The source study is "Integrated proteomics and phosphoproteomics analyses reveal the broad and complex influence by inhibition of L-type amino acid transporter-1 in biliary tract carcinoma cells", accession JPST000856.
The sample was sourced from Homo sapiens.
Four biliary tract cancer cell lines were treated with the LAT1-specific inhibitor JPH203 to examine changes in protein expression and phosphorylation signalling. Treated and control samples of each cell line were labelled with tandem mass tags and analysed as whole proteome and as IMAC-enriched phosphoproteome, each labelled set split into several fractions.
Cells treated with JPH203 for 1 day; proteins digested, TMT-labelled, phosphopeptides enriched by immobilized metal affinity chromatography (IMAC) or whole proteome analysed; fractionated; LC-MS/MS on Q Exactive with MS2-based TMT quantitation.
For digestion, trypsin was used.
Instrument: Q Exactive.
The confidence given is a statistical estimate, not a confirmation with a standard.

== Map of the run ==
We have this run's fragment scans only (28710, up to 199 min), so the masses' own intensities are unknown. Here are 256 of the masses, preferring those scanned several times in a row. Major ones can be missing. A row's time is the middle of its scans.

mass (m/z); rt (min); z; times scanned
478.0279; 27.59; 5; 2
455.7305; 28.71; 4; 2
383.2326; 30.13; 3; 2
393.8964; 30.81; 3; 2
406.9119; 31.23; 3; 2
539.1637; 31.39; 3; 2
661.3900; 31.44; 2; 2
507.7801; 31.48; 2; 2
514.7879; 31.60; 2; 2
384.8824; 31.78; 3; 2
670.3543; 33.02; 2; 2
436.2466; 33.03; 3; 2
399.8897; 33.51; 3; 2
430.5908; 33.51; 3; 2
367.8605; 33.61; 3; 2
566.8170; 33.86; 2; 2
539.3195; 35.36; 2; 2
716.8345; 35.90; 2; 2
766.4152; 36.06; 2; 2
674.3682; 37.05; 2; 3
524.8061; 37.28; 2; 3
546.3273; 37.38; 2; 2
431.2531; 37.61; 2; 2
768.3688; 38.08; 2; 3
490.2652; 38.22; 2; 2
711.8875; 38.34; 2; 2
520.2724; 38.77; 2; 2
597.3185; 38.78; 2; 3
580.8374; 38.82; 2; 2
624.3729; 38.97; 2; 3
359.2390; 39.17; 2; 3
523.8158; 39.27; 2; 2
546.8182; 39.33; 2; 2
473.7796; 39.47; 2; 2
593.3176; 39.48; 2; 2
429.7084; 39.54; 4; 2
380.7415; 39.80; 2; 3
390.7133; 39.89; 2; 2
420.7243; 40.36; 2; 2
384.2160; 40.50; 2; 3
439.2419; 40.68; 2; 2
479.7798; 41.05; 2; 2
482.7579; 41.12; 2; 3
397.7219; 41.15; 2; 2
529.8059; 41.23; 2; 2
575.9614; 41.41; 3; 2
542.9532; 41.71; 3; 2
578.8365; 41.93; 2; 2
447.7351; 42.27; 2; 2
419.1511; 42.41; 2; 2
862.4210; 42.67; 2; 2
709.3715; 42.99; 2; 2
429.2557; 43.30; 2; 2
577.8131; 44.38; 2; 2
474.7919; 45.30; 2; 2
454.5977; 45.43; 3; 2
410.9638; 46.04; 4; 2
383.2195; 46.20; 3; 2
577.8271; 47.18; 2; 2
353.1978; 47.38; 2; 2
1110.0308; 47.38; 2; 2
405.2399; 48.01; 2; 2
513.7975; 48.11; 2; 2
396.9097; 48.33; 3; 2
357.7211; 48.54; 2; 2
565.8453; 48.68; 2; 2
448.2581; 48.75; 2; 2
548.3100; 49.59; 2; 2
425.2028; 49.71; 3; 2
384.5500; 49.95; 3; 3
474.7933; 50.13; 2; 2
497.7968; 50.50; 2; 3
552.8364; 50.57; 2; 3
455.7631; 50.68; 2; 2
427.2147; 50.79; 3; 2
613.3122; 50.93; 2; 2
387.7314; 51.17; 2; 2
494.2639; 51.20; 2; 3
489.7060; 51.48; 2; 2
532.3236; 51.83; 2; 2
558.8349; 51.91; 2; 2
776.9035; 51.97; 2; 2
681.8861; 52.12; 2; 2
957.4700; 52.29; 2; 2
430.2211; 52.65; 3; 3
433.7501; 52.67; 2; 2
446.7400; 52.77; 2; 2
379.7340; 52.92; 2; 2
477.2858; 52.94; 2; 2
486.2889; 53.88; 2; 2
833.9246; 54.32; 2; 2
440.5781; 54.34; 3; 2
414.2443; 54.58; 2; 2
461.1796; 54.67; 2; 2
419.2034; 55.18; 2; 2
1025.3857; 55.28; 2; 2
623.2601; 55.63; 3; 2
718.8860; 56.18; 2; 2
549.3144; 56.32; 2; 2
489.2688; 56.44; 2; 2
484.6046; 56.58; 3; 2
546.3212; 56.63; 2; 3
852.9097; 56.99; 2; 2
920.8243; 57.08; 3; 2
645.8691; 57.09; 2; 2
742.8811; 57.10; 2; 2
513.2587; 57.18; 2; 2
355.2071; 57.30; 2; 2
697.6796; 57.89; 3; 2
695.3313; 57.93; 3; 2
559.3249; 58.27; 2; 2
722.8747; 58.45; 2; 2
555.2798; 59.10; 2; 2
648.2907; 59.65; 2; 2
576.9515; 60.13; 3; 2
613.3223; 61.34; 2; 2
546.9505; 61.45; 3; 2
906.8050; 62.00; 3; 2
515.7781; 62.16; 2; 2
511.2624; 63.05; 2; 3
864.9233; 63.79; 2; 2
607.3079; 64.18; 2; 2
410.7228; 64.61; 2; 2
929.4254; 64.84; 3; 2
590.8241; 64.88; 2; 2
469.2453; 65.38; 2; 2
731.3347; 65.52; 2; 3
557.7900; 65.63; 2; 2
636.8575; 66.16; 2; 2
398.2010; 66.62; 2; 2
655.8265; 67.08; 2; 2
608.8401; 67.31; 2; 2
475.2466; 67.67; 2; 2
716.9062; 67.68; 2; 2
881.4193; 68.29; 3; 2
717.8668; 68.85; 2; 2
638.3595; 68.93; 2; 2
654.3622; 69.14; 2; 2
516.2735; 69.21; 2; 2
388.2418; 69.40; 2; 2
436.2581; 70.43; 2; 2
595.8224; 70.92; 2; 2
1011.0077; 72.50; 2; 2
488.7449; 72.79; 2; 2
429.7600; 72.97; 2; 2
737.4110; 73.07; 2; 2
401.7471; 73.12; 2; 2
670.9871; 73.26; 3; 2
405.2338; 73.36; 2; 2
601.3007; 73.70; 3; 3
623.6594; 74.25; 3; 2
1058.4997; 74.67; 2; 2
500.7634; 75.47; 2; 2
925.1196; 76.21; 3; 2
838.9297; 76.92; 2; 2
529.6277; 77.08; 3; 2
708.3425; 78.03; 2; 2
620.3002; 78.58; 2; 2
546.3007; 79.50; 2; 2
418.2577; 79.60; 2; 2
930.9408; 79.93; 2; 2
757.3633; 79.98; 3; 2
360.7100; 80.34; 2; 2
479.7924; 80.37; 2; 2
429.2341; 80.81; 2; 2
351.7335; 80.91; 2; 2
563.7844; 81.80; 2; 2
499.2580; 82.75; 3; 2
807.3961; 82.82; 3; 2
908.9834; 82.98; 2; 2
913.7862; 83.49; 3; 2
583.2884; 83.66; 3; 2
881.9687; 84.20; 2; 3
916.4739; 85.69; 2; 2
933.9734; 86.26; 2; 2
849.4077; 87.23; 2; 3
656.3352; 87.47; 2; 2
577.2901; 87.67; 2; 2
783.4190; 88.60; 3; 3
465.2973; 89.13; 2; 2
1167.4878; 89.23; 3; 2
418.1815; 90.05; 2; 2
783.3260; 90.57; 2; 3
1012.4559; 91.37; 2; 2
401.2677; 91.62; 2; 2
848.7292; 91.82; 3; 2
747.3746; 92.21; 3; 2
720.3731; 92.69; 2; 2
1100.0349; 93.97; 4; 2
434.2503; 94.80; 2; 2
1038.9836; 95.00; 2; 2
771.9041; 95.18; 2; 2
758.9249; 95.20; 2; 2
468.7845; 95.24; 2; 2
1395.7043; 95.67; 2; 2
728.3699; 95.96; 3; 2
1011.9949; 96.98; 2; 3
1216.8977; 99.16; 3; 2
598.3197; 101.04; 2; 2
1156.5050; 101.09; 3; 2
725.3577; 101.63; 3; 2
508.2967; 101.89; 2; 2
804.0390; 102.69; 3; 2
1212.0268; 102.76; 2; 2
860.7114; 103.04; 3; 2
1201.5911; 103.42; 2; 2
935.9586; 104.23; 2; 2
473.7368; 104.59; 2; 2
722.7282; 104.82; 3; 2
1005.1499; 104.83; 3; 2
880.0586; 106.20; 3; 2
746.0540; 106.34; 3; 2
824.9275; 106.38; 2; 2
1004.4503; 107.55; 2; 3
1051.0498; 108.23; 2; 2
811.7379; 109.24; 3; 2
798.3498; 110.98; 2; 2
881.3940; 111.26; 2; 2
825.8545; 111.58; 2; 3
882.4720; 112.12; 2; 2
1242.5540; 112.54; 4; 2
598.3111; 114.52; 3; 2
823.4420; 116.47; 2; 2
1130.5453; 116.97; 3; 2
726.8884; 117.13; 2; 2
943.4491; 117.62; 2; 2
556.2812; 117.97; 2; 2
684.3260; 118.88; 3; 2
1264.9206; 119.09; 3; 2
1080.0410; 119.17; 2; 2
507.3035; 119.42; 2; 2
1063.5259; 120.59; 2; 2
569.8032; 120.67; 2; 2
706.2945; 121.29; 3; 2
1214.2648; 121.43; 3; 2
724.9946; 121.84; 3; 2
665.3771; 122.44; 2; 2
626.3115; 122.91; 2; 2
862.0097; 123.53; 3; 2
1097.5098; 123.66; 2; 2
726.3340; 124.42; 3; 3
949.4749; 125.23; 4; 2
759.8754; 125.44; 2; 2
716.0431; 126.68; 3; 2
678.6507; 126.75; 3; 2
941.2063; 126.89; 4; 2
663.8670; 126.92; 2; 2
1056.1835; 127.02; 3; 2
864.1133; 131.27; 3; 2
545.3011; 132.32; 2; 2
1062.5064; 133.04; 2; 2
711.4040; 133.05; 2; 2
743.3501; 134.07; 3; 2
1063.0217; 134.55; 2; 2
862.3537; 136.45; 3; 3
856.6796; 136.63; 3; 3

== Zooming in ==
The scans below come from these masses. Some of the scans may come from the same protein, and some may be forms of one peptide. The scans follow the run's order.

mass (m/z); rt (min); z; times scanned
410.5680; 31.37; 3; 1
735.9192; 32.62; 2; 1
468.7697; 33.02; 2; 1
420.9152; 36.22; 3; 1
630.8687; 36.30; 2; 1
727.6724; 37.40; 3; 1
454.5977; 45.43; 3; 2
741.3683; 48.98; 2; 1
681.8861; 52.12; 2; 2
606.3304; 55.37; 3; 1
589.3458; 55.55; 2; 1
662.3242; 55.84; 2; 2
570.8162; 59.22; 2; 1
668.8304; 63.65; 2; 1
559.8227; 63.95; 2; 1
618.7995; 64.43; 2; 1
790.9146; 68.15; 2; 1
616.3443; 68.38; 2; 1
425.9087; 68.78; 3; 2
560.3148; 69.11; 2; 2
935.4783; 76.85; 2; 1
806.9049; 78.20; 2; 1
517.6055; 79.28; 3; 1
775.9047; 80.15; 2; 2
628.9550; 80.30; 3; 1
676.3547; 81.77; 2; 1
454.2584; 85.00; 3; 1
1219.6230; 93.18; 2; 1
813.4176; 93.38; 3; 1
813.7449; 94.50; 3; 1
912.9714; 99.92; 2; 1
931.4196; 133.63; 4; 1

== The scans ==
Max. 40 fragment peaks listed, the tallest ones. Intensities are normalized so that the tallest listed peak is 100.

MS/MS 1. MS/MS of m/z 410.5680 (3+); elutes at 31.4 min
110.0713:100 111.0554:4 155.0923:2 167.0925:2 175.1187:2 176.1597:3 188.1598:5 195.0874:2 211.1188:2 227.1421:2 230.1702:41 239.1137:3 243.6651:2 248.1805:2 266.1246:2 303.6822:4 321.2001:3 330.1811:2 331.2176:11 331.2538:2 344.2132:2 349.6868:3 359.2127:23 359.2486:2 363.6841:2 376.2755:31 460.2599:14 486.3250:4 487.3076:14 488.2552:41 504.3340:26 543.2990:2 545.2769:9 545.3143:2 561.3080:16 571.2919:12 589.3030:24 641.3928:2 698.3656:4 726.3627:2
Peak annotations: none made
Best candidate: none found

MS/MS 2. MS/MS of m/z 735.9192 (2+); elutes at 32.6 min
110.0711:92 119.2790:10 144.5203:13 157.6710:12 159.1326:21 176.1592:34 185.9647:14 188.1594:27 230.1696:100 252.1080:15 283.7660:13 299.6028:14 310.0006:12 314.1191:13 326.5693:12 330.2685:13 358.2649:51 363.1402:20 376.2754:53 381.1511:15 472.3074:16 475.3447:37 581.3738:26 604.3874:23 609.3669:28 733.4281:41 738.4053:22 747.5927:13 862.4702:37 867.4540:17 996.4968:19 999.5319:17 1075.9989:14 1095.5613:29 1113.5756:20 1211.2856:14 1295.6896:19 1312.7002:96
Peak annotations: tag ion 230.1696, Imm-H 110.0711, y1 376.2754, b1 358.2649, y4 733.4281, y2 475.3447, y5 862.4702, b7 1095.5613, b3 609.3669, a3 581.3738, y3 604.3874, b4 738.4053, y7 1113.5756, int(NHE-H2O) 363.1402, b6 996.4968, b5 867.4540, y6 999.5319, b2 472.3074, int(NHE) 381.1511, int(NH) 252.1080, a1 330.2685
Best candidate: [TMT6plex]-KNHEEEVK[TMT6plex] [tentative, 55%]; or K[TMT6plex]NHEEEVK[TMT6plex] [tentative, 40%]
The doubt is over which residue is modified.
Protein: Keratin, type I cytoskeletal 18 (KRT18, P05783) (or a close relative)

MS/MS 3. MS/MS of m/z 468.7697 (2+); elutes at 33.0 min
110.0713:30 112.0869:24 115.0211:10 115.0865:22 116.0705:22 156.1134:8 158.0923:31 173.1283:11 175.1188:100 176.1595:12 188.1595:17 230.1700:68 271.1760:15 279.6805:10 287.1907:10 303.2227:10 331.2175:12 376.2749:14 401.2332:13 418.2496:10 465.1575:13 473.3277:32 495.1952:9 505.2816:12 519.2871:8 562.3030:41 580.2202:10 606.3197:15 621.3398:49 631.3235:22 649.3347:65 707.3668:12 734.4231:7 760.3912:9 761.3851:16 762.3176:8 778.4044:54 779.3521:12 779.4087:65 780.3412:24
Peak annotations: y1 175.1188, tag ion 230.1700, b5 649.3347, a5 621.3398, b4 562.3030, y1-NH3 158.0923, Imm-R-NH3 112.0869, b5-H2O 631.3235, y6 606.3197, y2-NH3 271.1760, b3 505.2816, b1 331.2175, a1 303.2227, b2 418.2496, y5 519.2871
Best candidate: [TMT6plex]-TSSGSIR [firm, 99%]
Protein: Protein FAM98A (FAM98A, Q8NCA5)

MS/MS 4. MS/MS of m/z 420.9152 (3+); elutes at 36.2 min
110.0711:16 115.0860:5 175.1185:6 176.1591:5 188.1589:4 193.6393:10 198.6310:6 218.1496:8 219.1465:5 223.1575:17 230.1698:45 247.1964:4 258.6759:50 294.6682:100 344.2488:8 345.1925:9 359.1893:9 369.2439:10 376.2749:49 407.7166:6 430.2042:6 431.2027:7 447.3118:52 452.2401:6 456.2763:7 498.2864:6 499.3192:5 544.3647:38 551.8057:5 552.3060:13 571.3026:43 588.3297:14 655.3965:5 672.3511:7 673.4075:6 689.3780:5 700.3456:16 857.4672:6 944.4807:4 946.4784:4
Peak annotations: b3²⁺ 294.6682, y2 447.3118, y1 376.2749, tag ion 230.1698, b3-NH3 571.3026, y3 544.3647, b4-NH3 700.3456, b3 588.3297, b1²⁺ 193.6393, b4²⁺ 359.1893, b2-NH3 456.2763, b5²⁺ 407.7166, y4 673.4075, y4-H2O 655.3965
Best candidate: [TMT6plex]-RSDEPAK[TMT6plex] [firm, 99%]
Protein: Rho guanine nucleotide exchange factor 1 (ARHGEF1, Q92888)

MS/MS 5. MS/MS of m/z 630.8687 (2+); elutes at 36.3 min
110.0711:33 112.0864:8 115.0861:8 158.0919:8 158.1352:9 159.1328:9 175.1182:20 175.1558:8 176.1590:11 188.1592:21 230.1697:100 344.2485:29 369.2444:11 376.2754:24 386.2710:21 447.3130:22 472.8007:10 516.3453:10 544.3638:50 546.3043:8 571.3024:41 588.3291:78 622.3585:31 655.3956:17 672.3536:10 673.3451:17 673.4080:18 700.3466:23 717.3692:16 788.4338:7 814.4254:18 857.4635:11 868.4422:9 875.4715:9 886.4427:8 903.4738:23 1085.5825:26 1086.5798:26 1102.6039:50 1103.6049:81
The same neutral mass as scan 4, in a different charge state and at about the same time. Shared peaks include scan 4's b3, y1, y2, y3 and y4.
Peak annotations: tag ion 230.1697, b3 588.3291, y3 544.3638, b3-NH3 571.3024, prec-NH3²⁺ 622.3585, y1 376.2754, b4-NH3 700.3466, y2 447.3130, b1 386.2710, b5 814.4254, y4 673.4080, y4-H2O 655.3956, b4 717.3692, y6-H2O 857.4635, b6-NH3 868.4422, y6 875.4715, Imm-R-NH3 112.0864, y5 788.4338
Best candidate: [TMT6plex]-RSDEPAK[TMT6plex] [firm, 99%]
Protein: Rho guanine nucleotide exchange factor 1 (ARHGEF1, Q92888)

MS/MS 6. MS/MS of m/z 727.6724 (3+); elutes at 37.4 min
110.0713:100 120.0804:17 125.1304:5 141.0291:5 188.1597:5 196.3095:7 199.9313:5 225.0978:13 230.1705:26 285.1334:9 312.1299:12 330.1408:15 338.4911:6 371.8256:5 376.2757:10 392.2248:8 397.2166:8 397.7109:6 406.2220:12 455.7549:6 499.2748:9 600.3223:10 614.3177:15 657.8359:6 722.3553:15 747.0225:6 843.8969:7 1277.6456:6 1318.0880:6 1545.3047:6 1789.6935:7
Peak annotations: Imm-H 110.0713, tag ion 230.1705, Imm-F 120.0804, b12²⁺ 722.3553, b10²⁺ 614.3177, y3 330.1408, int(HS) 225.0978, y3-H2O 312.1299, b6²⁺ 406.2220, b8²⁺ 499.2748, int(FH) 285.1334, b6-H2O²⁺ 397.2166, b15-H2O²⁺ 843.8969, b7²⁺ 455.7549, b6-NH3²⁺ 397.7109, b11²⁺ 657.8359
Best candidate: [TMT6plex]-RGGHSSVSTESESSSFHSS [good, 90%]
Protein: C-X-C chemokine receptor type 4 (CXCR4, P61073)

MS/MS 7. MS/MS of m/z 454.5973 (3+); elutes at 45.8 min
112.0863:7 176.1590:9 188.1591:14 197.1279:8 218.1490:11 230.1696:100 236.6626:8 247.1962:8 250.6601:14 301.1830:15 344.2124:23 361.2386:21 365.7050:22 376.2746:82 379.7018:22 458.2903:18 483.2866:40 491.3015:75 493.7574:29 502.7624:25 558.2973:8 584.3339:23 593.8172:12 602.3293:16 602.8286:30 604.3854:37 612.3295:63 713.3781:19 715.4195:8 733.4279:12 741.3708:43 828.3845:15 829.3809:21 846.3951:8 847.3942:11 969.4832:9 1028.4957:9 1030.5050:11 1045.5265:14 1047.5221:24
Peak annotations: tag ion 230.1696, y1 376.2746, y2 491.3015, b3-NH3 612.3295, b4-NH3 741.3708, b2-NH3 483.2866, y3 604.3854, b6²⁺ 493.7574, b1 344.2124, b4²⁺ 379.7018, b2²⁺ 250.6601, y4 733.4279, b6-NH3 969.4832, y4-H2O 715.4195, Imm-R-NH3 112.0863
Best candidate: [TMT6plex]-NREELDK[TMT6plex] [firm, 99%]
Protein: Keratin, type I cytoskeletal 18 (KRT18, P05783) (or a close relative)

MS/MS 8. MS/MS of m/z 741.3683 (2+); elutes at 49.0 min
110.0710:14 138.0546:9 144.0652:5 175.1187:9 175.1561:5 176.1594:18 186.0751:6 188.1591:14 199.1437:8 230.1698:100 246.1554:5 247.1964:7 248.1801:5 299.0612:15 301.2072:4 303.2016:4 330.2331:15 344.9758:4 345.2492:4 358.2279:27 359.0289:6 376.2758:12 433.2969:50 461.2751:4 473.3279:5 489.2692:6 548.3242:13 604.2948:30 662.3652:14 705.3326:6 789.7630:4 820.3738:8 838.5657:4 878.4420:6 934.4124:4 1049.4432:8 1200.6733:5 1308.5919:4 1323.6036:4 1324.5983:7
Peak annotations: tag ion 230.1698, y2 433.2969, b3 604.2948, b1 358.2279, a1 330.2331, y4 662.3652, y3 548.3242, y1 376.2758, b7 1049.4432, b5 820.3738, b2 489.2692, y6 878.4420, b6 934.4124, a2 461.2751
Best candidate: [TMT6plex]-QMDTN[Deamidated]NDGK[TMT6plex] [firm, 98%]
Protein: Hippocalcin-like protein 1 (HPCAL1, P37235) (or a close relative)

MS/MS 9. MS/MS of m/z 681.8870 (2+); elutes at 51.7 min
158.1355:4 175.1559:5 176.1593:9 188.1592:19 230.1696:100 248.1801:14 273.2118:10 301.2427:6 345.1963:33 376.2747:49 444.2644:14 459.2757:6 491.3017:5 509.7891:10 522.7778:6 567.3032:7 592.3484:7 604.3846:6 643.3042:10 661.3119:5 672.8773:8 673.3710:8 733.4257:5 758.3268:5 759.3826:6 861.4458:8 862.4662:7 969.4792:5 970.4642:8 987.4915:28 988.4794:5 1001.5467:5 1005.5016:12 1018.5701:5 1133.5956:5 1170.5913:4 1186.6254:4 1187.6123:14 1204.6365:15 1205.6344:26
Relative to scan 7, this peptide measures about 0.99 Da heavier. Shared peaks include scan 7's y1, y2, y3 and y4. Shifted by that mass: that scan's b1 to 345.1963.
Peak annotations: tag ion 230.1696, y1 376.2747, b1 345.1963, b6 987.4915, y6²⁺ 509.7891, b6-NH3 970.4642, prec-NH3²⁺ 673.3710, prec-H2O²⁺ 672.8773, y5 862.4662, b4 759.3826, y3 604.3846, y4 733.4257, y2 491.3017, y6 1018.5701, b6-H2O 969.4792, y6-NH3 1001.5467
Best candidate: [TMT6plex]-N[Deamidated]REELDK[TMT6plex] [firm, 99%]
Protein: Keratin, type I cytoskeletal 18 (KRT18, P05783) (or a close relative)

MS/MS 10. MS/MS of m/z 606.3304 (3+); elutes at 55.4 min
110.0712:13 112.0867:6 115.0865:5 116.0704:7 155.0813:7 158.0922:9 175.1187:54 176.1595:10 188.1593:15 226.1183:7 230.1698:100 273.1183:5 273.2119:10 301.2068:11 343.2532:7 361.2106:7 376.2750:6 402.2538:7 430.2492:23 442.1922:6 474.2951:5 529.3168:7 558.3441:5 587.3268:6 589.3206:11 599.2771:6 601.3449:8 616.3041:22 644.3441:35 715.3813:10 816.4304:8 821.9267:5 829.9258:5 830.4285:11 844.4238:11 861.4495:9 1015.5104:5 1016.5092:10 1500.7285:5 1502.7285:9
Peak annotations: tag ion 230.1698, y1 175.1187, b4 644.3441, b2 430.2492, y6 616.3041, b6 844.4238, b1 301.2068, b5 715.3813, a1 273.2119, y1-NH3 158.0922, b7²⁺ 601.3449, a6 816.4304, b3 529.3168, int(PG) 155.0813, a2 402.2538, int(PGA) 226.1183, y9²⁺ 587.3268, int(PGATD) 442.1922, Imm-R-NH3 112.0867, y6-NH3 599.2771, y2-NH3 273.1183, int(AEK[TMT6plex]) 558.3441
Best candidate: [TMT6plex]-AEVDAEK[TMT6plex]PGATDR [firm, 99%]
Protein: Rho guanine nucleotide exchange factor 1 (ARHGEF1, Q92888)

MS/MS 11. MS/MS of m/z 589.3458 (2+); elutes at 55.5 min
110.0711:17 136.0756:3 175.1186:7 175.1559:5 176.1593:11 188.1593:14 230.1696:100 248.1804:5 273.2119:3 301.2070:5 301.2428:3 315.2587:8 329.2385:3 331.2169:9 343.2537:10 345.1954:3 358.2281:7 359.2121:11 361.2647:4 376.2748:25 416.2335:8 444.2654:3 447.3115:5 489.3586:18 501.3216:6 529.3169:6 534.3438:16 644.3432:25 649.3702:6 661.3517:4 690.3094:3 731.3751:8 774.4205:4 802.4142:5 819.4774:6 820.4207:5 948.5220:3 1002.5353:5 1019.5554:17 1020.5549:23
Peak annotations: tag ion 230.1696, y1 376.2748, b4 644.3432, y3 534.3438, b1 359.2121, a1 331.2169, b5 731.3751, b2 416.2335, y6 819.4774, y4 649.3702, b3 529.3169, a3 501.3216, y2 447.3115, b6 802.4142, a6 774.4205
Best candidate: [TMT6plex]-EGLDSAK[TMT6plex] [firm, 99%]
Protein: Tyrosine--tRNA ligase, mitochondrial (YARS2, Q9Y2Z4)

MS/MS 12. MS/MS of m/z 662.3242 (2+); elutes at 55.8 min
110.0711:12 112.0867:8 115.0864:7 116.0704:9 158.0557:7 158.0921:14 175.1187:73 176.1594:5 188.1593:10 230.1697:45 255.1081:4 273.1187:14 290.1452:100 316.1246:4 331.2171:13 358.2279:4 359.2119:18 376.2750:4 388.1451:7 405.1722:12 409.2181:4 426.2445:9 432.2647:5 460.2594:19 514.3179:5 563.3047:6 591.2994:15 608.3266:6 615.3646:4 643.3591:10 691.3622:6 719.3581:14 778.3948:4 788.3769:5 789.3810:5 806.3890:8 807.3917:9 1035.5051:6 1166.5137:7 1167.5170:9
Peak annotations: y2 290.1452, y1 175.1187, tag ion 230.1697, b2 460.2594, b1 359.2119, b3 591.2994, y1-NH3 158.0921, y2-NH3 273.1187, b4 719.3581, a1 331.2171, y3 405.1722, b5 806.3890, Imm-R-NH3 112.0867, y3-NH3 388.1451, a3 563.3047, a4 691.3622, a2 432.2647, b5-H2O 788.3769, a5 778.3948
Best candidate: [TMT6plex]-ETMQSLN[Deamidated]DR [firm, 99%]
Protein: Keratin, type I cytoskeletal 18 (KRT18, P05783) (or a close relative)

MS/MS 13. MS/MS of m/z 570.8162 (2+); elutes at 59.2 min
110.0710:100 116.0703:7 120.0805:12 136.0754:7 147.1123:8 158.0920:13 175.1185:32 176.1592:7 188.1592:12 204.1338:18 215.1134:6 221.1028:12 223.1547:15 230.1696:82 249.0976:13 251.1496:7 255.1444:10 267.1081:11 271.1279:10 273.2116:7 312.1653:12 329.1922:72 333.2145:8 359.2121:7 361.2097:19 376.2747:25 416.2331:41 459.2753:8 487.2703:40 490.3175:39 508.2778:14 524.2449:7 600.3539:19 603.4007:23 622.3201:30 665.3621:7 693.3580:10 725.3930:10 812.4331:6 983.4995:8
Peak annotations: tag ion 230.1696, y3 329.1922, b2 416.2331, b3 487.2703, y1 175.1185, b4 600.3539, y1-NH3 158.0920, y3-NH3 312.1653, y2-NH3 255.1444, y7 725.3930, a3 459.2753, a1 273.2116, y5-NH3 524.2449, b6 812.4331
Best candidate: [TMT6plex]-AN[Deamidated]AIPDGPR [firm, 98%]
Protein: Tyrosine--tRNA ligase, mitochondrial (YARS2, Q9Y2Z4)

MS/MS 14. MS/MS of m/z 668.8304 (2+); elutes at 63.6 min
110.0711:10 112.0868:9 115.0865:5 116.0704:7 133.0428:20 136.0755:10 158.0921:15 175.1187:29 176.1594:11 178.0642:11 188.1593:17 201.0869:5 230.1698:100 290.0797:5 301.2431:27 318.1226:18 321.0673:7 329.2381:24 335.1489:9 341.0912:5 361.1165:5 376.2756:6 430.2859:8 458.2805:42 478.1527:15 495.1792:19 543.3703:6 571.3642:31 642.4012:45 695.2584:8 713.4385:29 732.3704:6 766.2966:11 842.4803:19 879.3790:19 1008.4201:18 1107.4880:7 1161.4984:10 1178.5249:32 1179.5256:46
Peak annotations: tag ion 230.1698, b4 642.4012, b2 458.2805, b3 571.3642, y1 175.1187, b5 713.4385, a1 301.2431, b1 329.2381, Imm-C(cam) 133.0428, y7 879.3790, b6 842.4803, y3 495.1792, y8 1008.4201, y2-NH3 318.1226, y3-NH3 478.1527, y1-NH3 158.0921, y6 766.2966, Imm-R-NH3 112.0868, y2 335.1489, y5 695.2584, a2 430.2859, int(C[Carbamidomethyl]C[Carbamidomethyl]) 321.0673, a3 543.3703, int(EC[Carbamidomethyl]) 290.0797, int(AEC[Carbamidomethyl]) 361.1165, int(AE) 201.0869
Best candidate: [TMT6plex]-VELAAEC[Carbamidomethyl]C[Carbamidomethyl]R [firm, 99%]
Protein: Rho guanine nucleotide exchange factor 1 (ARHGEF1, Q92888)

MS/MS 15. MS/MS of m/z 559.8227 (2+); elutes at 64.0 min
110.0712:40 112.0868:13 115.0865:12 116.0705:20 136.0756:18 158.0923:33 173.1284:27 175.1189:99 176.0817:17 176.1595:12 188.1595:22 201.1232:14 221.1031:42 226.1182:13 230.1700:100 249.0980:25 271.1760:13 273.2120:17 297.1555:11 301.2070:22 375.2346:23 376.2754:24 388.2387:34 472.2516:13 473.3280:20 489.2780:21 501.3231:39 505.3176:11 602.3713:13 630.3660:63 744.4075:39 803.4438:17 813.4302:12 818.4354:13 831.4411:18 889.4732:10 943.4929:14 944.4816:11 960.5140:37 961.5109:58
Peak annotations: tag ion 230.1700, y1 175.1189, b4 630.3660, b3 501.3231, b5 744.4075, b2 388.2387, y1-NH3 158.0923, int(SL-CO) 173.1284, y3 375.2346, b1 301.2070, y4 489.2780, a3 473.3280, b6 831.4411, a1 273.2120, a6 803.4438, int(SL) 201.1232, y4-NH3 472.2516, a4 602.3713, y7 818.4354, y2-NH3 271.1760, Imm-R-NH3 112.0868, b6-H2O 813.4302
Best candidate: [TMT6plex]-ASLENSLR [firm, 99%]
Protein: Keratin, type I cytoskeletal 18 (KRT18, P05783) (or a close relative)

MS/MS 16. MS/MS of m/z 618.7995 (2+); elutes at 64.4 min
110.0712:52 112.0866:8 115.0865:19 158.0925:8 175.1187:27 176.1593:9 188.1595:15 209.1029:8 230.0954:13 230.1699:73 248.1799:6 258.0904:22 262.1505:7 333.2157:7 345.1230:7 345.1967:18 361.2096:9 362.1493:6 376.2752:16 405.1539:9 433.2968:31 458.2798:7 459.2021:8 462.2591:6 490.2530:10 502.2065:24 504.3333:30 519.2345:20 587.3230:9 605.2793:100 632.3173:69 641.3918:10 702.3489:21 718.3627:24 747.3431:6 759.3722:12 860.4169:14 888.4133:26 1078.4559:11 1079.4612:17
Peak annotations: b3 605.2793, tag ion 230.1699, y5 632.3173, y1 175.1187, b4 718.3627, y4-NH3 502.2065, int(PC[Carbamidomethyl]) 258.0904, y4 519.2345, int(PC[Carbamidomethyl]-CO) 230.0954, b2 490.2530, b1 361.2096, y3-NH3 405.1539, y1-NH3 158.0925, Imm-R-NH3 112.0866, y2 262.1505, int(PC[Carbamidomethyl]S) 345.1230, a1 333.2157, y6 747.3431, a2 462.2591
Best candidate: [TMT6plex]-MEDIPC[Carbamidomethyl]SR [firm, 99%]
Protein: Polypeptide N-acetylgalactosaminyltransferase 10 (GALNT10, Q86SR1)
Apparently also in the isolation window: [TMT6plex]-DLEDGEVPQHAGK[TMT6plex] [z=3] - y1 376.2752, y2 433.2968, b2 458.2798, y3 504.3333, b3 587.3230, y4 641.3918, b4 702.3489, b5 759.3722, b6 888.4133

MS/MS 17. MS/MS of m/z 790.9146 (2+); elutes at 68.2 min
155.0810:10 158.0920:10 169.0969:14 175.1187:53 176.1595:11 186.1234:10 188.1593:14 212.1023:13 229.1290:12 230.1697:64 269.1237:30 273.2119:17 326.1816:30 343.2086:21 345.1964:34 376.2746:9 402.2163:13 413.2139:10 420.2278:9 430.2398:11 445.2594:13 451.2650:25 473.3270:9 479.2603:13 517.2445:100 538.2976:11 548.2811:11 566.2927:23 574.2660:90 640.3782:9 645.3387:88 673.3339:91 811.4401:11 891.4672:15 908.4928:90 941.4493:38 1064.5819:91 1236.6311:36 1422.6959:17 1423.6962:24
Peak annotations: b3 517.2445, b5 673.3339, y12 1064.5819, y10 908.4928, b4 574.2660, a5 645.3387, tag ion 230.1697, y1 175.1187, b9 941.4493, y14 1236.6311, b1 345.1964, y3-NH3 326.1816, int(PGGG) 269.1237, y3 343.2086, y10-NH3 891.4672, int(PA) 169.0969, b2 402.2163, int(PGGGPL) 479.2603, int(PGG) 212.1023, y2-NH3 229.1290, y9 811.4401, y4 430.2398, y4-NH3 413.2139, y1-NH3 158.0920, int(PG) 155.0810, y6 640.3782
Best candidate: [TMT6plex]-DGDGVPGGGPLSPAR [firm, 99%]
Protein: Rho guanine nucleotide exchange factor 1 (ARHGEF1, Q92888)

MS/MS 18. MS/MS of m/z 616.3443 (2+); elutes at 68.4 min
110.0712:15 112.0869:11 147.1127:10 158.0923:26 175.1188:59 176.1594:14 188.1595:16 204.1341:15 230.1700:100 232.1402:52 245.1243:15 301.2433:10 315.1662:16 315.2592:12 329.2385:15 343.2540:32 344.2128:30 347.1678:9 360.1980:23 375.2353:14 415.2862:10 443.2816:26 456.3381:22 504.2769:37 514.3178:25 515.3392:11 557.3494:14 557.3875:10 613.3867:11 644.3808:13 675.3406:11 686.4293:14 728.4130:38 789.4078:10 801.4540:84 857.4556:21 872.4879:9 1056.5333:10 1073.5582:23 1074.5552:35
Peak annotations: tag ion 230.1700, y1 175.1188, b5 728.4130, y4 504.2769, b1 344.2128, y1-NH3 158.0923, b2 443.2816, b3 514.3178, b6 857.4556, y2-NH3 245.1243, y3 375.2353, b4 613.3867, Imm-R-NH3 112.0869, a2 415.2862, y7 789.4078
Best candidate: [TMT6plex]-NVAVDELSR [firm, 99%]
Protein: Ribosyldihydronicotinamide dehydrogenase [quinone] (NQO2, P16083)

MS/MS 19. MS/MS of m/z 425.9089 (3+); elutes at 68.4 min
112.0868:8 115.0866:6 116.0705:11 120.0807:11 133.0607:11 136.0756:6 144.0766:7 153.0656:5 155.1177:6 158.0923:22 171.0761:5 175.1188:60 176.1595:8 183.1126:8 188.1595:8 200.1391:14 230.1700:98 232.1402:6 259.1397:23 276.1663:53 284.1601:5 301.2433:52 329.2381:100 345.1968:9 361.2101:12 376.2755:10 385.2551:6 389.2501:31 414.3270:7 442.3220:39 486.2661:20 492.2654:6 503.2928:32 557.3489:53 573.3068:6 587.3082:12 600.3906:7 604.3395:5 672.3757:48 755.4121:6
Peak annotations: b1 329.2381, tag ion 230.1700, y1 175.1188, b3 557.3489, y2 276.1663, a1 301.2433, b4 672.3757, b2 442.3220, y4 503.2928, y3 389.2501, y2-NH3 259.1397, y1-NH3 158.0923, y4-NH3 486.2661, y5-NH3 587.3082, Imm-R-NH3 112.0868, a2 414.3270, b5-H2O 755.4121, y5 604.3395
Best candidate: [TMT6plex]-VIDDTNITR [firm, 99%]
Protein: Keratin, type I cytoskeletal 18 (KRT18, P05783) (or a close relative)

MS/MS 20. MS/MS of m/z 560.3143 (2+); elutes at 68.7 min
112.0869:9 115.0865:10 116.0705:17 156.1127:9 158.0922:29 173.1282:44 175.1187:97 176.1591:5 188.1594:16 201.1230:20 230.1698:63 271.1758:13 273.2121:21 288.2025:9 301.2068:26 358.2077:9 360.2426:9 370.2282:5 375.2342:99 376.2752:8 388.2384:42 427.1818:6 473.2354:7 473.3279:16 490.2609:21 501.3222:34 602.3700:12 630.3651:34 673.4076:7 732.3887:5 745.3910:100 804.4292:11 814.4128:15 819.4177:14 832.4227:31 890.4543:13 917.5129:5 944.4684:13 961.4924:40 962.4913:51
Relative to scan 15, this peptide measures about 0.98 Da heavier. Recurring here: scan 15's b1, b2, b3, b4, y1 and y3. Shifted by that mass: that scan's b5 to 745.3910, b6 to 832.4227, y4 to 490.2609, y7 to 819.4177.
Peak annotations: b5 745.3910, y3 375.2342, y1 175.1187, tag ion 230.1698, int(SL-CO) 173.1282, b2 388.2384, b3 501.3222, b4 630.3651, b6 832.4227, y1-NH3 158.0922, b1 301.2068, a1 273.2121, y4 490.2609, int(SL) 201.1230, a3 473.3279, b6-H2O 814.4128, y7 819.4177, y2-NH3 271.1758, a4 602.3700, a6 804.4292, y3-NH3 358.2077, a2 360.2426, y2 288.2025, Imm-R-NH3 112.0869, y4-NH3 473.2354, b2-H2O 370.2282, y6 732.3887
Best candidate: [TMT6plex]-ASLEN[Deamidated]SLR [firm, 99%]
Protein: Keratin, type I cytoskeletal 18 (KRT18, P05783) (or a close relative)

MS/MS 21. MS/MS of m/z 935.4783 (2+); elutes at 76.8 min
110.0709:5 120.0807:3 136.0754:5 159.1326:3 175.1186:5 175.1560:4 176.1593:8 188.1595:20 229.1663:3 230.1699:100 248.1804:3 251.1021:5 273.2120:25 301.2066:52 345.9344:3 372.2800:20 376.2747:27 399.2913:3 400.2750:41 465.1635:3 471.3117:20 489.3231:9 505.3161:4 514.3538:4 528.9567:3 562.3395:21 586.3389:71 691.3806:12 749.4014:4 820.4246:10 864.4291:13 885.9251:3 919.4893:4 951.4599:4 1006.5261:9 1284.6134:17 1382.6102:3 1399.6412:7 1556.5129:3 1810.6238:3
Peak annotations: tag ion 230.1699, b4 586.3389, b1 301.2066, b2 400.2750, y1 376.2747, a1 273.2120, y3 562.3395, b3 471.3117, a2 372.2800, y9 1284.6134, b6 864.4291, y4 691.3806, y5 820.4246, y7 1006.5261, y10 1399.6412, Imm-Y 136.0754, b7 951.4599, b5 749.4014, y2 505.3161, y6 919.4893, y10-NH3 1382.6102, int(AN[Deamidated]YD) 465.1635
Best candidate: [TMT6plex]-AVAN[Deamidated]YDSVEEGEK[TMT6plex] [firm, 99%]
Protein: Peroxisomal multifunctional enzyme type 2 (HSD17B4, P51659)

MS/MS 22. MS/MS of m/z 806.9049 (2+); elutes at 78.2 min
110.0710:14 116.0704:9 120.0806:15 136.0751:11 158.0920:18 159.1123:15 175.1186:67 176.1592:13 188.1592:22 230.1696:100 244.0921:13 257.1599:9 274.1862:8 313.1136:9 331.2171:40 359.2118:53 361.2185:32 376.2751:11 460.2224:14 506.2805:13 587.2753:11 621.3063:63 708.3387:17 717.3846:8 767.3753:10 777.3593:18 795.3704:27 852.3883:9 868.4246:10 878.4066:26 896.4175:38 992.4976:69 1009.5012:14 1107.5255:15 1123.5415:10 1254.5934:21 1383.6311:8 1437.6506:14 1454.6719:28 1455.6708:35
Peak annotations: tag ion 230.1696, y9 992.4976, y1 175.1186, b3 621.3063, b1 359.2118, a1 331.2171, b6 896.4175, y3 361.2185, b5 795.3704, b6-H2O 878.4066, y11 1254.5934, b5-H2O 777.3593, y1-NH3 158.0920, b4 708.3387, y10 1107.5255, Imm-F 120.0806, b7 1009.5012, int(NE) 244.0921, b2 506.2805, y5-NH3 587.2753, b8 1123.5415, a6 868.4246, a5 767.3753, y2-NH3 257.1599, y6 717.3846, y2 274.1862
Best candidate: [TMT6plex]-EFDSSTLNESVR [firm, 99%]
Protein: Protein YIPF6 (YIPF6, Q96EC8)

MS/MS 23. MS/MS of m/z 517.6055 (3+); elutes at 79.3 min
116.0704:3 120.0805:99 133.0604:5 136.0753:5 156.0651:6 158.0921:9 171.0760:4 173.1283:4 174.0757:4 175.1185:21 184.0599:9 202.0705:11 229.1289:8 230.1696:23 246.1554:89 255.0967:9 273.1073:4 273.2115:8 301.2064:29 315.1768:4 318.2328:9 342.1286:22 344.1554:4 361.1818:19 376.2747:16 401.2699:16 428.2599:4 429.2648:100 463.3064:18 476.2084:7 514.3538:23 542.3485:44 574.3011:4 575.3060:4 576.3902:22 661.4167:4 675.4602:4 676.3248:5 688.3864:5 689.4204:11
Peak annotations: b2 429.2648, Imm-F 120.0805, y2 246.1554, b3 542.3485, b1 301.2064, tag ion 230.1696, a3 514.3538, y1 175.1185, y3 361.1818, a2 401.2699, b4 689.4204, y1-NH3 158.0921, a1 273.2115, y2-NH3 229.1289, y4 476.2084, y6 676.3248, y3-NH3 344.1554, a4 661.4167
Best candidate: [TMT6plex]-AQIFAN[Deamidated]TVDN[Deamidated]AR [good, 95%]
Protein: Keratin, type I cytoskeletal 18 (KRT18, P05783) (or a close relative)

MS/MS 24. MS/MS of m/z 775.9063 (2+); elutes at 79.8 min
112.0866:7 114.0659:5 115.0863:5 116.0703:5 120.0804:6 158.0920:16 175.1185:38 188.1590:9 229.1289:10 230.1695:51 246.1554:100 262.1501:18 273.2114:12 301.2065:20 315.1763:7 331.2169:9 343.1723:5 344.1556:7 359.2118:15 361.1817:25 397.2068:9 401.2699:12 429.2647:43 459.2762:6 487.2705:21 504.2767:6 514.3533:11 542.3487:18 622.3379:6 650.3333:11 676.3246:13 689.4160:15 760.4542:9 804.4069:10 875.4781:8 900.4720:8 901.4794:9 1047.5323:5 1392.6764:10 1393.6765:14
The same neutral mass as scan 23, at another charge and at about the same time. Shared peaks include scan 23's b1, b2, b3, b4, y1, y2, y3 and y6.
Peak annotations: y2 246.1554, tag ion 230.1695, b2 429.2647, y1 175.1185, y3 361.1817, b1 301.2065, b3 542.3487, y1-NH3 158.0920, b4 689.4160, y6 676.3246, a2 401.2699, a1 273.2114, a3 514.3533, y2-NH3 229.1289, b5 760.4542, b6 875.4781, Imm-R-NH3 112.0866, y3-NH3 344.1556, Imm-F 120.0804, y3-H2O 343.1723
Best candidate: [TMT6plex]-AQIFAN[Deamidated]TVDN[Deamidated]AR [firm, 99%]
Protein: Keratin, type I cytoskeletal 18 (KRT18, P05783) (or a close relative)

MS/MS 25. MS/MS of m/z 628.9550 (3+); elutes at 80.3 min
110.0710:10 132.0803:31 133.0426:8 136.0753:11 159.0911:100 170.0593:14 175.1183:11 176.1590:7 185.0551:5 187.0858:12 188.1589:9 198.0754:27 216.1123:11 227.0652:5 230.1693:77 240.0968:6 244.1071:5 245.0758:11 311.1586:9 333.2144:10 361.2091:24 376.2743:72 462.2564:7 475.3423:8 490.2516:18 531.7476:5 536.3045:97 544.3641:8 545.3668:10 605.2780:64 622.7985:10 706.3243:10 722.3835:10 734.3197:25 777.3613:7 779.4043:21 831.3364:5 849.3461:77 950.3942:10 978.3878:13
Peak annotations: Imm-W 159.0911, y2 536.3045, tag ion 230.1693, b5 849.3461, y1 376.2743, b3 605.2780, b4 734.3197, b1 361.2091, y4 779.4043, b2 490.2516, b6 978.3878, int(GW-CO) 216.1123, int(ED) 245.0758, y3 722.3835, a1 333.2144, a4 706.3243, a6 950.3942, Imm-C(cam) 133.0426, a2 462.2564, b5-H2O 831.3364, int(ED-H2O) 227.0652, int(GW) 244.1071
Best candidate: [TMT6plex]-MEDEDEQGWC[Carbamidomethyl]K[TMT6plex] [firm, 99%]
Protein: Protein kinase C and casein kinase substrate in neurons protein 2 (PACSIN2, Q9UNF0)

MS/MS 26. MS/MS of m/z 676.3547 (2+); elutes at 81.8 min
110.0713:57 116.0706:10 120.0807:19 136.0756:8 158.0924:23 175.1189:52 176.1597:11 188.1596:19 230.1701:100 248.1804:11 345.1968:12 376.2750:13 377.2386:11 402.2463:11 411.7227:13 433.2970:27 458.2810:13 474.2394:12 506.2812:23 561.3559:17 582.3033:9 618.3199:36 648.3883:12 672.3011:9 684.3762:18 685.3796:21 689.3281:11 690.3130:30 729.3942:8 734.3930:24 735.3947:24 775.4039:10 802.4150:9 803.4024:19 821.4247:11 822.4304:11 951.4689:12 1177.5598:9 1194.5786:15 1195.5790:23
Peak annotations: tag ion 230.1701, y1 175.1189, y5 618.3199, b4 734.3930, b2 506.2812, y1-NH3 158.0924, Imm-F 120.0807, b1 377.2386, y3 402.2463, b5+i 822.4304, b5 821.4247
Best candidate: [TMT6plex]-FELDSEQVR [firm, 99%]
Protein: N-alpha-acetyltransferase 35, NatC auxiliary subunit (NAA35, Q5VZE5)

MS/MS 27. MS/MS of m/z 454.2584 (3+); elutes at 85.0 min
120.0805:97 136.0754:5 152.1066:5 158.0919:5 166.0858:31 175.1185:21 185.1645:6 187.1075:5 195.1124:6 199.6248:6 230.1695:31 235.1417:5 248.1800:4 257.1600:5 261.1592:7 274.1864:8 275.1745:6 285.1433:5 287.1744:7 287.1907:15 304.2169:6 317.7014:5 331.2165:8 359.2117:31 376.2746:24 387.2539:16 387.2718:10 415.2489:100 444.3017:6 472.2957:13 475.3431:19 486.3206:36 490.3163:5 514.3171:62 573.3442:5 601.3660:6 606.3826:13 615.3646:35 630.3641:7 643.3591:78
Peak annotations: tag ion 230.1695, b1 359.2117, y1 175.1185, b2 472.2957, y3 387.2718, y2 274.1864, a1 331.2165, b4 630.3641, y5 601.3660, a2 444.3017, y2-NH3 257.1600, y1-NH3 158.0919, b3 573.3442
Best candidate: [TMT6plex]-ELTGEDVLVR at M+1 [good, 90%]
Protein: 26S proteasome non-ATPase regulatory subunit 5 (PSMD5, Q16401)

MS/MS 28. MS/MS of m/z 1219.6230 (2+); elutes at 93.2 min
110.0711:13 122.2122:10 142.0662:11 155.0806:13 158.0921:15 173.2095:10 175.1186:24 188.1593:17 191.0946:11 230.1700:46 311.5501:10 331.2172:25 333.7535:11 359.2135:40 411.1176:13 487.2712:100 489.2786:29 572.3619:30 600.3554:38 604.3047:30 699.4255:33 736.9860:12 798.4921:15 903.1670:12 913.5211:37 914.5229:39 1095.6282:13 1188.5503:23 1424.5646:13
Peak annotations: b2 487.2712, tag ion 230.1700, b1 359.2135, b6+i 914.5229, b3 600.3554, b6 913.5211, b4 699.4255, a3 572.3619, y5 604.3047, y4 489.2786, a1 331.2172, y1 175.1186, y11 1188.5503, y1-NH3 158.0921, b5 798.4921, int(PG) 155.0806, Imm-H 110.0711, b8-H2O 1095.6282
Best candidate: [TMT6plex]-EQIVVDLSHPGVSEDDQVSR [firm, 99%]
Protein: UDP-glucose 6-dehydrogenase (UGDH, O60701)

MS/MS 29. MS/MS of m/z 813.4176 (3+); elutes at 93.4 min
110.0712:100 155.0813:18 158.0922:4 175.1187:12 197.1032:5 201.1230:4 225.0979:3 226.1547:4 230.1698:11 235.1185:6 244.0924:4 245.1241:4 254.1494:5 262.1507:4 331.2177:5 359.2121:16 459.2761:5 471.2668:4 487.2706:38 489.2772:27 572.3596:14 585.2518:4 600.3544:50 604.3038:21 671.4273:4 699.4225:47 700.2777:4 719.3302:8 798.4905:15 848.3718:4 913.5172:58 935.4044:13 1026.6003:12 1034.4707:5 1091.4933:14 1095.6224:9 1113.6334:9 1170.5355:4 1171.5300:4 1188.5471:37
Same neutral mass as scan 28, at another charge and at about the same time. The peaks in common include that scan's b3, b4, b5, b6, y1, y4, y5 and y11.
Peak annotations: Imm-H 110.0712, b6 913.5172, b3 600.3544, b4 699.4225, b2 487.2706, y11 1188.5471, y4 489.2772, y5 604.3038, int(PG) 155.0813, b1 359.2121, b5 798.4905, y10 1091.4933, a3 572.3596, y8 935.4044, b7 1026.6003, y1 175.1187, tag ion 230.1698, b8-H2O 1095.6224, b8 1113.6334, y6 719.3302, int(HP) 235.1185, a1 331.2177, y9 1034.4707, a2 459.2761, int(PGV) 254.1494, int(SH-CO) 197.1032, int(LS) 201.1230, y7 848.3718, y4-H2O 471.2668, y2 262.1507, int(PGVSED) 585.2518, y11-NH3 1171.5300, y11-H2O 1170.5355, a4 671.4273, y2-NH3 245.1241, int(DQ) 244.0924, y1-NH3 158.0922, int(SH) 225.0979
Best candidate: [TMT6plex]-EQIVVDLSHPGVSEDDQVSR [firm, 99%]
Protein: UDP-glucose 6-dehydrogenase (UGDH, O60701)

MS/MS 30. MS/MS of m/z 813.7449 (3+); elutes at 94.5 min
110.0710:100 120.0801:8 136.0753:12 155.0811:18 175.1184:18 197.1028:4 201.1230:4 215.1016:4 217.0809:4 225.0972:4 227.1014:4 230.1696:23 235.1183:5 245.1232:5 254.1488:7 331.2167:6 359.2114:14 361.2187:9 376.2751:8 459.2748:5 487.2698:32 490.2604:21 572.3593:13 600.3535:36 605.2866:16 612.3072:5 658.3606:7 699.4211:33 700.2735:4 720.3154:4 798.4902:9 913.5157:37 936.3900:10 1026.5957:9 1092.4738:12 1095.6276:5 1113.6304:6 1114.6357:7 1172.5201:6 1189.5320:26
Relative to scan 28, the neutral mass is about 0.98 Da heavier. The peaks in common include that scan's b1, b2, b3, b4, b5, b6 and y1. Moved by the same mass: that scan's y4 to 490.2604, y5 to 605.2866, y11 to 1189.5320.
Peak annotations: Imm-H 110.0710, b6 913.5157, b3 600.3535, b4 699.4211, b2 487.2698, y11 1189.5320, tag ion 230.1696, y4 490.2604, int(PG) 155.0811, y1 175.1184, y5 605.2866, b1 359.2114, a3 572.3593, y10 1092.4738, y8 936.3900, y3 361.2187, b7 1026.5957, b5 798.4902, int(PGV) 254.1488, b8+i 1114.6357, b8 1113.6304, a1 331.2167, a2 459.2748, y2-NH3 245.1232, int(HP) 235.1183, b8-H2O 1095.6276, y6 720.3154, int(SH) 225.0972, int(LS) 201.1230, int(SE) 217.0809, int(VD) 215.1016, int(SH-CO) 197.1028
Best candidate: [TMT6plex]-EQIVVDLSHPGVSEDDQ[Deamidated]VSR [firm, 99%]
Protein: UDP-glucose 6-dehydrogenase (UGDH, O60701)

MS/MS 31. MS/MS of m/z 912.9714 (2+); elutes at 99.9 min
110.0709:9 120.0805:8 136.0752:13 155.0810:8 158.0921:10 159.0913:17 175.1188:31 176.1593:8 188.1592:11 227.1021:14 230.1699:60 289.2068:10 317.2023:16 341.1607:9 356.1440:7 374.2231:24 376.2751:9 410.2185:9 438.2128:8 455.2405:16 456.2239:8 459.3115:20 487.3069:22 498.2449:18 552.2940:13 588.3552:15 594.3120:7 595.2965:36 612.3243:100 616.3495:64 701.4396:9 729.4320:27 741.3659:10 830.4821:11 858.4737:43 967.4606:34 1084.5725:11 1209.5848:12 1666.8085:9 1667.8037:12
Peak annotations: y5 612.3243, b4 616.3495, tag ion 230.1699, b6 858.4737, y5-NH3 595.2965, y8 967.4606, y1 175.1188, b5 729.4320, b2 374.2231, b3 487.3069, a3 459.3115, y4-NH3 498.2449, Imm-W 159.0913, b1 317.2023, a4 588.3552, int(EP) 227.1021, y10 1209.5848, b8 1084.5725, a6 830.4821, y1-NH3 158.0921, y6 741.3659, a1 289.2068, int(PGW) 341.1607, a5 701.4396, int(PG) 155.0810, int(PPGW) 438.2128, int(EPE) 356.1440
Best candidate: [TMT6plex]-SGLELEPEEPPGWR [firm, 99%]
Protein: Rho guanine nucleotide exchange factor 1 (ARHGEF1, Q92888)

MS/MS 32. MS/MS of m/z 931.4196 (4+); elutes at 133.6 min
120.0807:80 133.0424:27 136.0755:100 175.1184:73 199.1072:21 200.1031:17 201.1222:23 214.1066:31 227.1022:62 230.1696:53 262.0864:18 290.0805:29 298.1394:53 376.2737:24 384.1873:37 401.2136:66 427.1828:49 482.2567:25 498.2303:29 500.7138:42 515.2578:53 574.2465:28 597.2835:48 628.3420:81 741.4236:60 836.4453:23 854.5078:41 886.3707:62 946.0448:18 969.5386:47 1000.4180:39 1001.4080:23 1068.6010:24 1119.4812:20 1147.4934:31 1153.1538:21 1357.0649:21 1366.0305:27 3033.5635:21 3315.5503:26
Peak annotations: Imm-Y 136.0755, y5 628.3420, Imm-F 120.0807, y1 175.1184, y3 401.2136, int(PE) 227.1022, b6 886.3707, y6 741.4236, y4 515.2578, int(PEA) 298.1394, tag ion 230.1696, int(PEAE) 427.1828, b3 597.2835, y8 969.5386, b7²⁺ 500.7138, y7 854.5078, b7 1000.4180, y3-NH3 384.1873, b8 1147.4934, y4-NH3 498.2303, int(C[Carbamidomethyl]E) 290.0805, b8²⁺ 574.2465, Imm-C(cam) 133.0424, b2 482.2567, y9 1068.6010, int(PE-CO) 199.1072, int(C[Carbamidomethyl]E-CO) 262.0864
Best candidate: [TMT6plex]-HDDSSDNFC[Carbamidomethyl]EADDIQSPEAEYVDLLLNPER [good, 90%]
Protein: ERO1-like protein alpha (ERO1A, Q96HE7)

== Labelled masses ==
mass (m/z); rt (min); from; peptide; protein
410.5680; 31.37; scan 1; unassigned; -
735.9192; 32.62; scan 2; [TMT6plex]-KNHEEEVK[TMT6plex] (site uncertain); KRT18 (or a close relative)
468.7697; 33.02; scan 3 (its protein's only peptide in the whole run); [TMT6plex]-TSSGSIR; FAM98A (rests on one peptide)
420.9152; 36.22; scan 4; [TMT6plex]-RSDEPAK[TMT6plex]; ARHGEF1
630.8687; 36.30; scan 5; [TMT6plex]-RSDEPAK[TMT6plex]; ARHGEF1
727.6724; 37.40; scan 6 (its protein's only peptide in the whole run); [TMT6plex]-RGGHSSVSTESESSSFHSS; CXCR4 (rests on one peptide)
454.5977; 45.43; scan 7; [TMT6plex]-NREELDK[TMT6plex]; KRT18 (or a close relative)
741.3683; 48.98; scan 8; [TMT6plex]-QMDTN[Deamidated]NDGK[TMT6plex]; HPCAL1 (or a close relative)
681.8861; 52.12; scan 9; [TMT6plex]-N[Deamidated]REELDK[TMT6plex]; KRT18 (or a close relative)
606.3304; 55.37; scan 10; [TMT6plex]-AEVDAEK[TMT6plex]PGATDR; ARHGEF1
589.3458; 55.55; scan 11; [TMT6plex]-EGLDSAK[TMT6plex]; YARS2
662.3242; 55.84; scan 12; [TMT6plex]-ETMQSLN[Deamidated]DR; KRT18 (or a close relative)
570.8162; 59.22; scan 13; [TMT6plex]-AN[Deamidated]AIPDGPR; YARS2
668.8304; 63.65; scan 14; [TMT6plex]-VELAAEC[Carbamidomethyl]C[Carbamidomethyl]R; ARHGEF1
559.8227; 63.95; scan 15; [TMT6plex]-ASLENSLR; KRT18 (or a close relative)
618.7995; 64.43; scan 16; [TMT6plex]-MEDIPC[Carbamidomethyl]SR; GALNT10
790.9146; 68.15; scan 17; [TMT6plex]-DGDGVPGGGPLSPAR; ARHGEF1
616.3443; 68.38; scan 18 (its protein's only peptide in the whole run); [TMT6plex]-NVAVDELSR; NQO2 (rests on one peptide)
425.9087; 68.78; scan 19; [TMT6plex]-VIDDTNITR; KRT18 (or a close relative)
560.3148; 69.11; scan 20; [TMT6plex]-ASLEN[Deamidated]SLR; KRT18 (or a close relative)
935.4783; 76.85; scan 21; [TMT6plex]-AVAN[Deamidated]YDSVEEGEK[TMT6plex]; HSD17B4
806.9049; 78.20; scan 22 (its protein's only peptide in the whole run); [TMT6plex]-EFDSSTLNESVR; YIPF6 (rests on one peptide)
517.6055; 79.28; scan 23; [TMT6plex]-AQIFAN[Deamidated]TVDN[Deamidated]AR; KRT18 (or a close relative)
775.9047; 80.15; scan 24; [TMT6plex]-AQIFAN[Deamidated]TVDN[Deamidated]AR; KRT18 (or a close relative)
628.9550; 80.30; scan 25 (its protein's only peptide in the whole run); [TMT6plex]-MEDEDEQGWC[Carbamidomethyl]K[TMT6plex]; PACSIN2 (rests on one peptide)
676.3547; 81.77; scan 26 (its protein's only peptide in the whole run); [TMT6plex]-FELDSEQVR; NAA35 (rests on one peptide)
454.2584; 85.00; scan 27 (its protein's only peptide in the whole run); [TMT6plex]-ELTGEDVLVR at M+1; PSMD5 (rests on one peptide)
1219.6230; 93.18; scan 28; [TMT6plex]-EQIVVDLSHPGVSEDDQVSR; UGDH
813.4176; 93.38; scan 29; [TMT6plex]-EQIVVDLSHPGVSEDDQVSR; UGDH
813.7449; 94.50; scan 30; [TMT6plex]-EQIVVDLSHPGVSEDDQ[Deamidated]VSR; UGDH
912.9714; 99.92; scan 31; [TMT6plex]-SGLELEPEEPPGWR; ARHGEF1
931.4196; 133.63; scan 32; [TMT6plex]-HDDSSDNFC[Carbamidomethyl]EADDIQSPEAEYVDLLLNPER; ERO1A

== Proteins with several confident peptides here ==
- Scans 2, 7, 9, 12, 15, 19, 20, 23 and 24: 6 peptides of Keratin, type I cytoskeletal 18 (KRT18, P05783). These scans cover residues 82-90, 138-149, 188-196, 215-222, 263-269 and 318-325 of its 430 residues. 2 of the peptides could also come from a close relative.
- Scans 4, 5, 10, 14, 17 and 31: 5 peptides of Rho guanine nucleotide exchange factor 1 (ARHGEF1, Q92888). These scans cover residues 254-260, 289-301, 386-399, 588-596 and 852-866 of its 912 residues.
- Scans 11 and 13: 2 peptides of Tyrosine--tRNA ligase, mitochondrial (YARS2, Q9Y2Z4). These scans cover residues 361-367 and 416-424 of its 477 residues.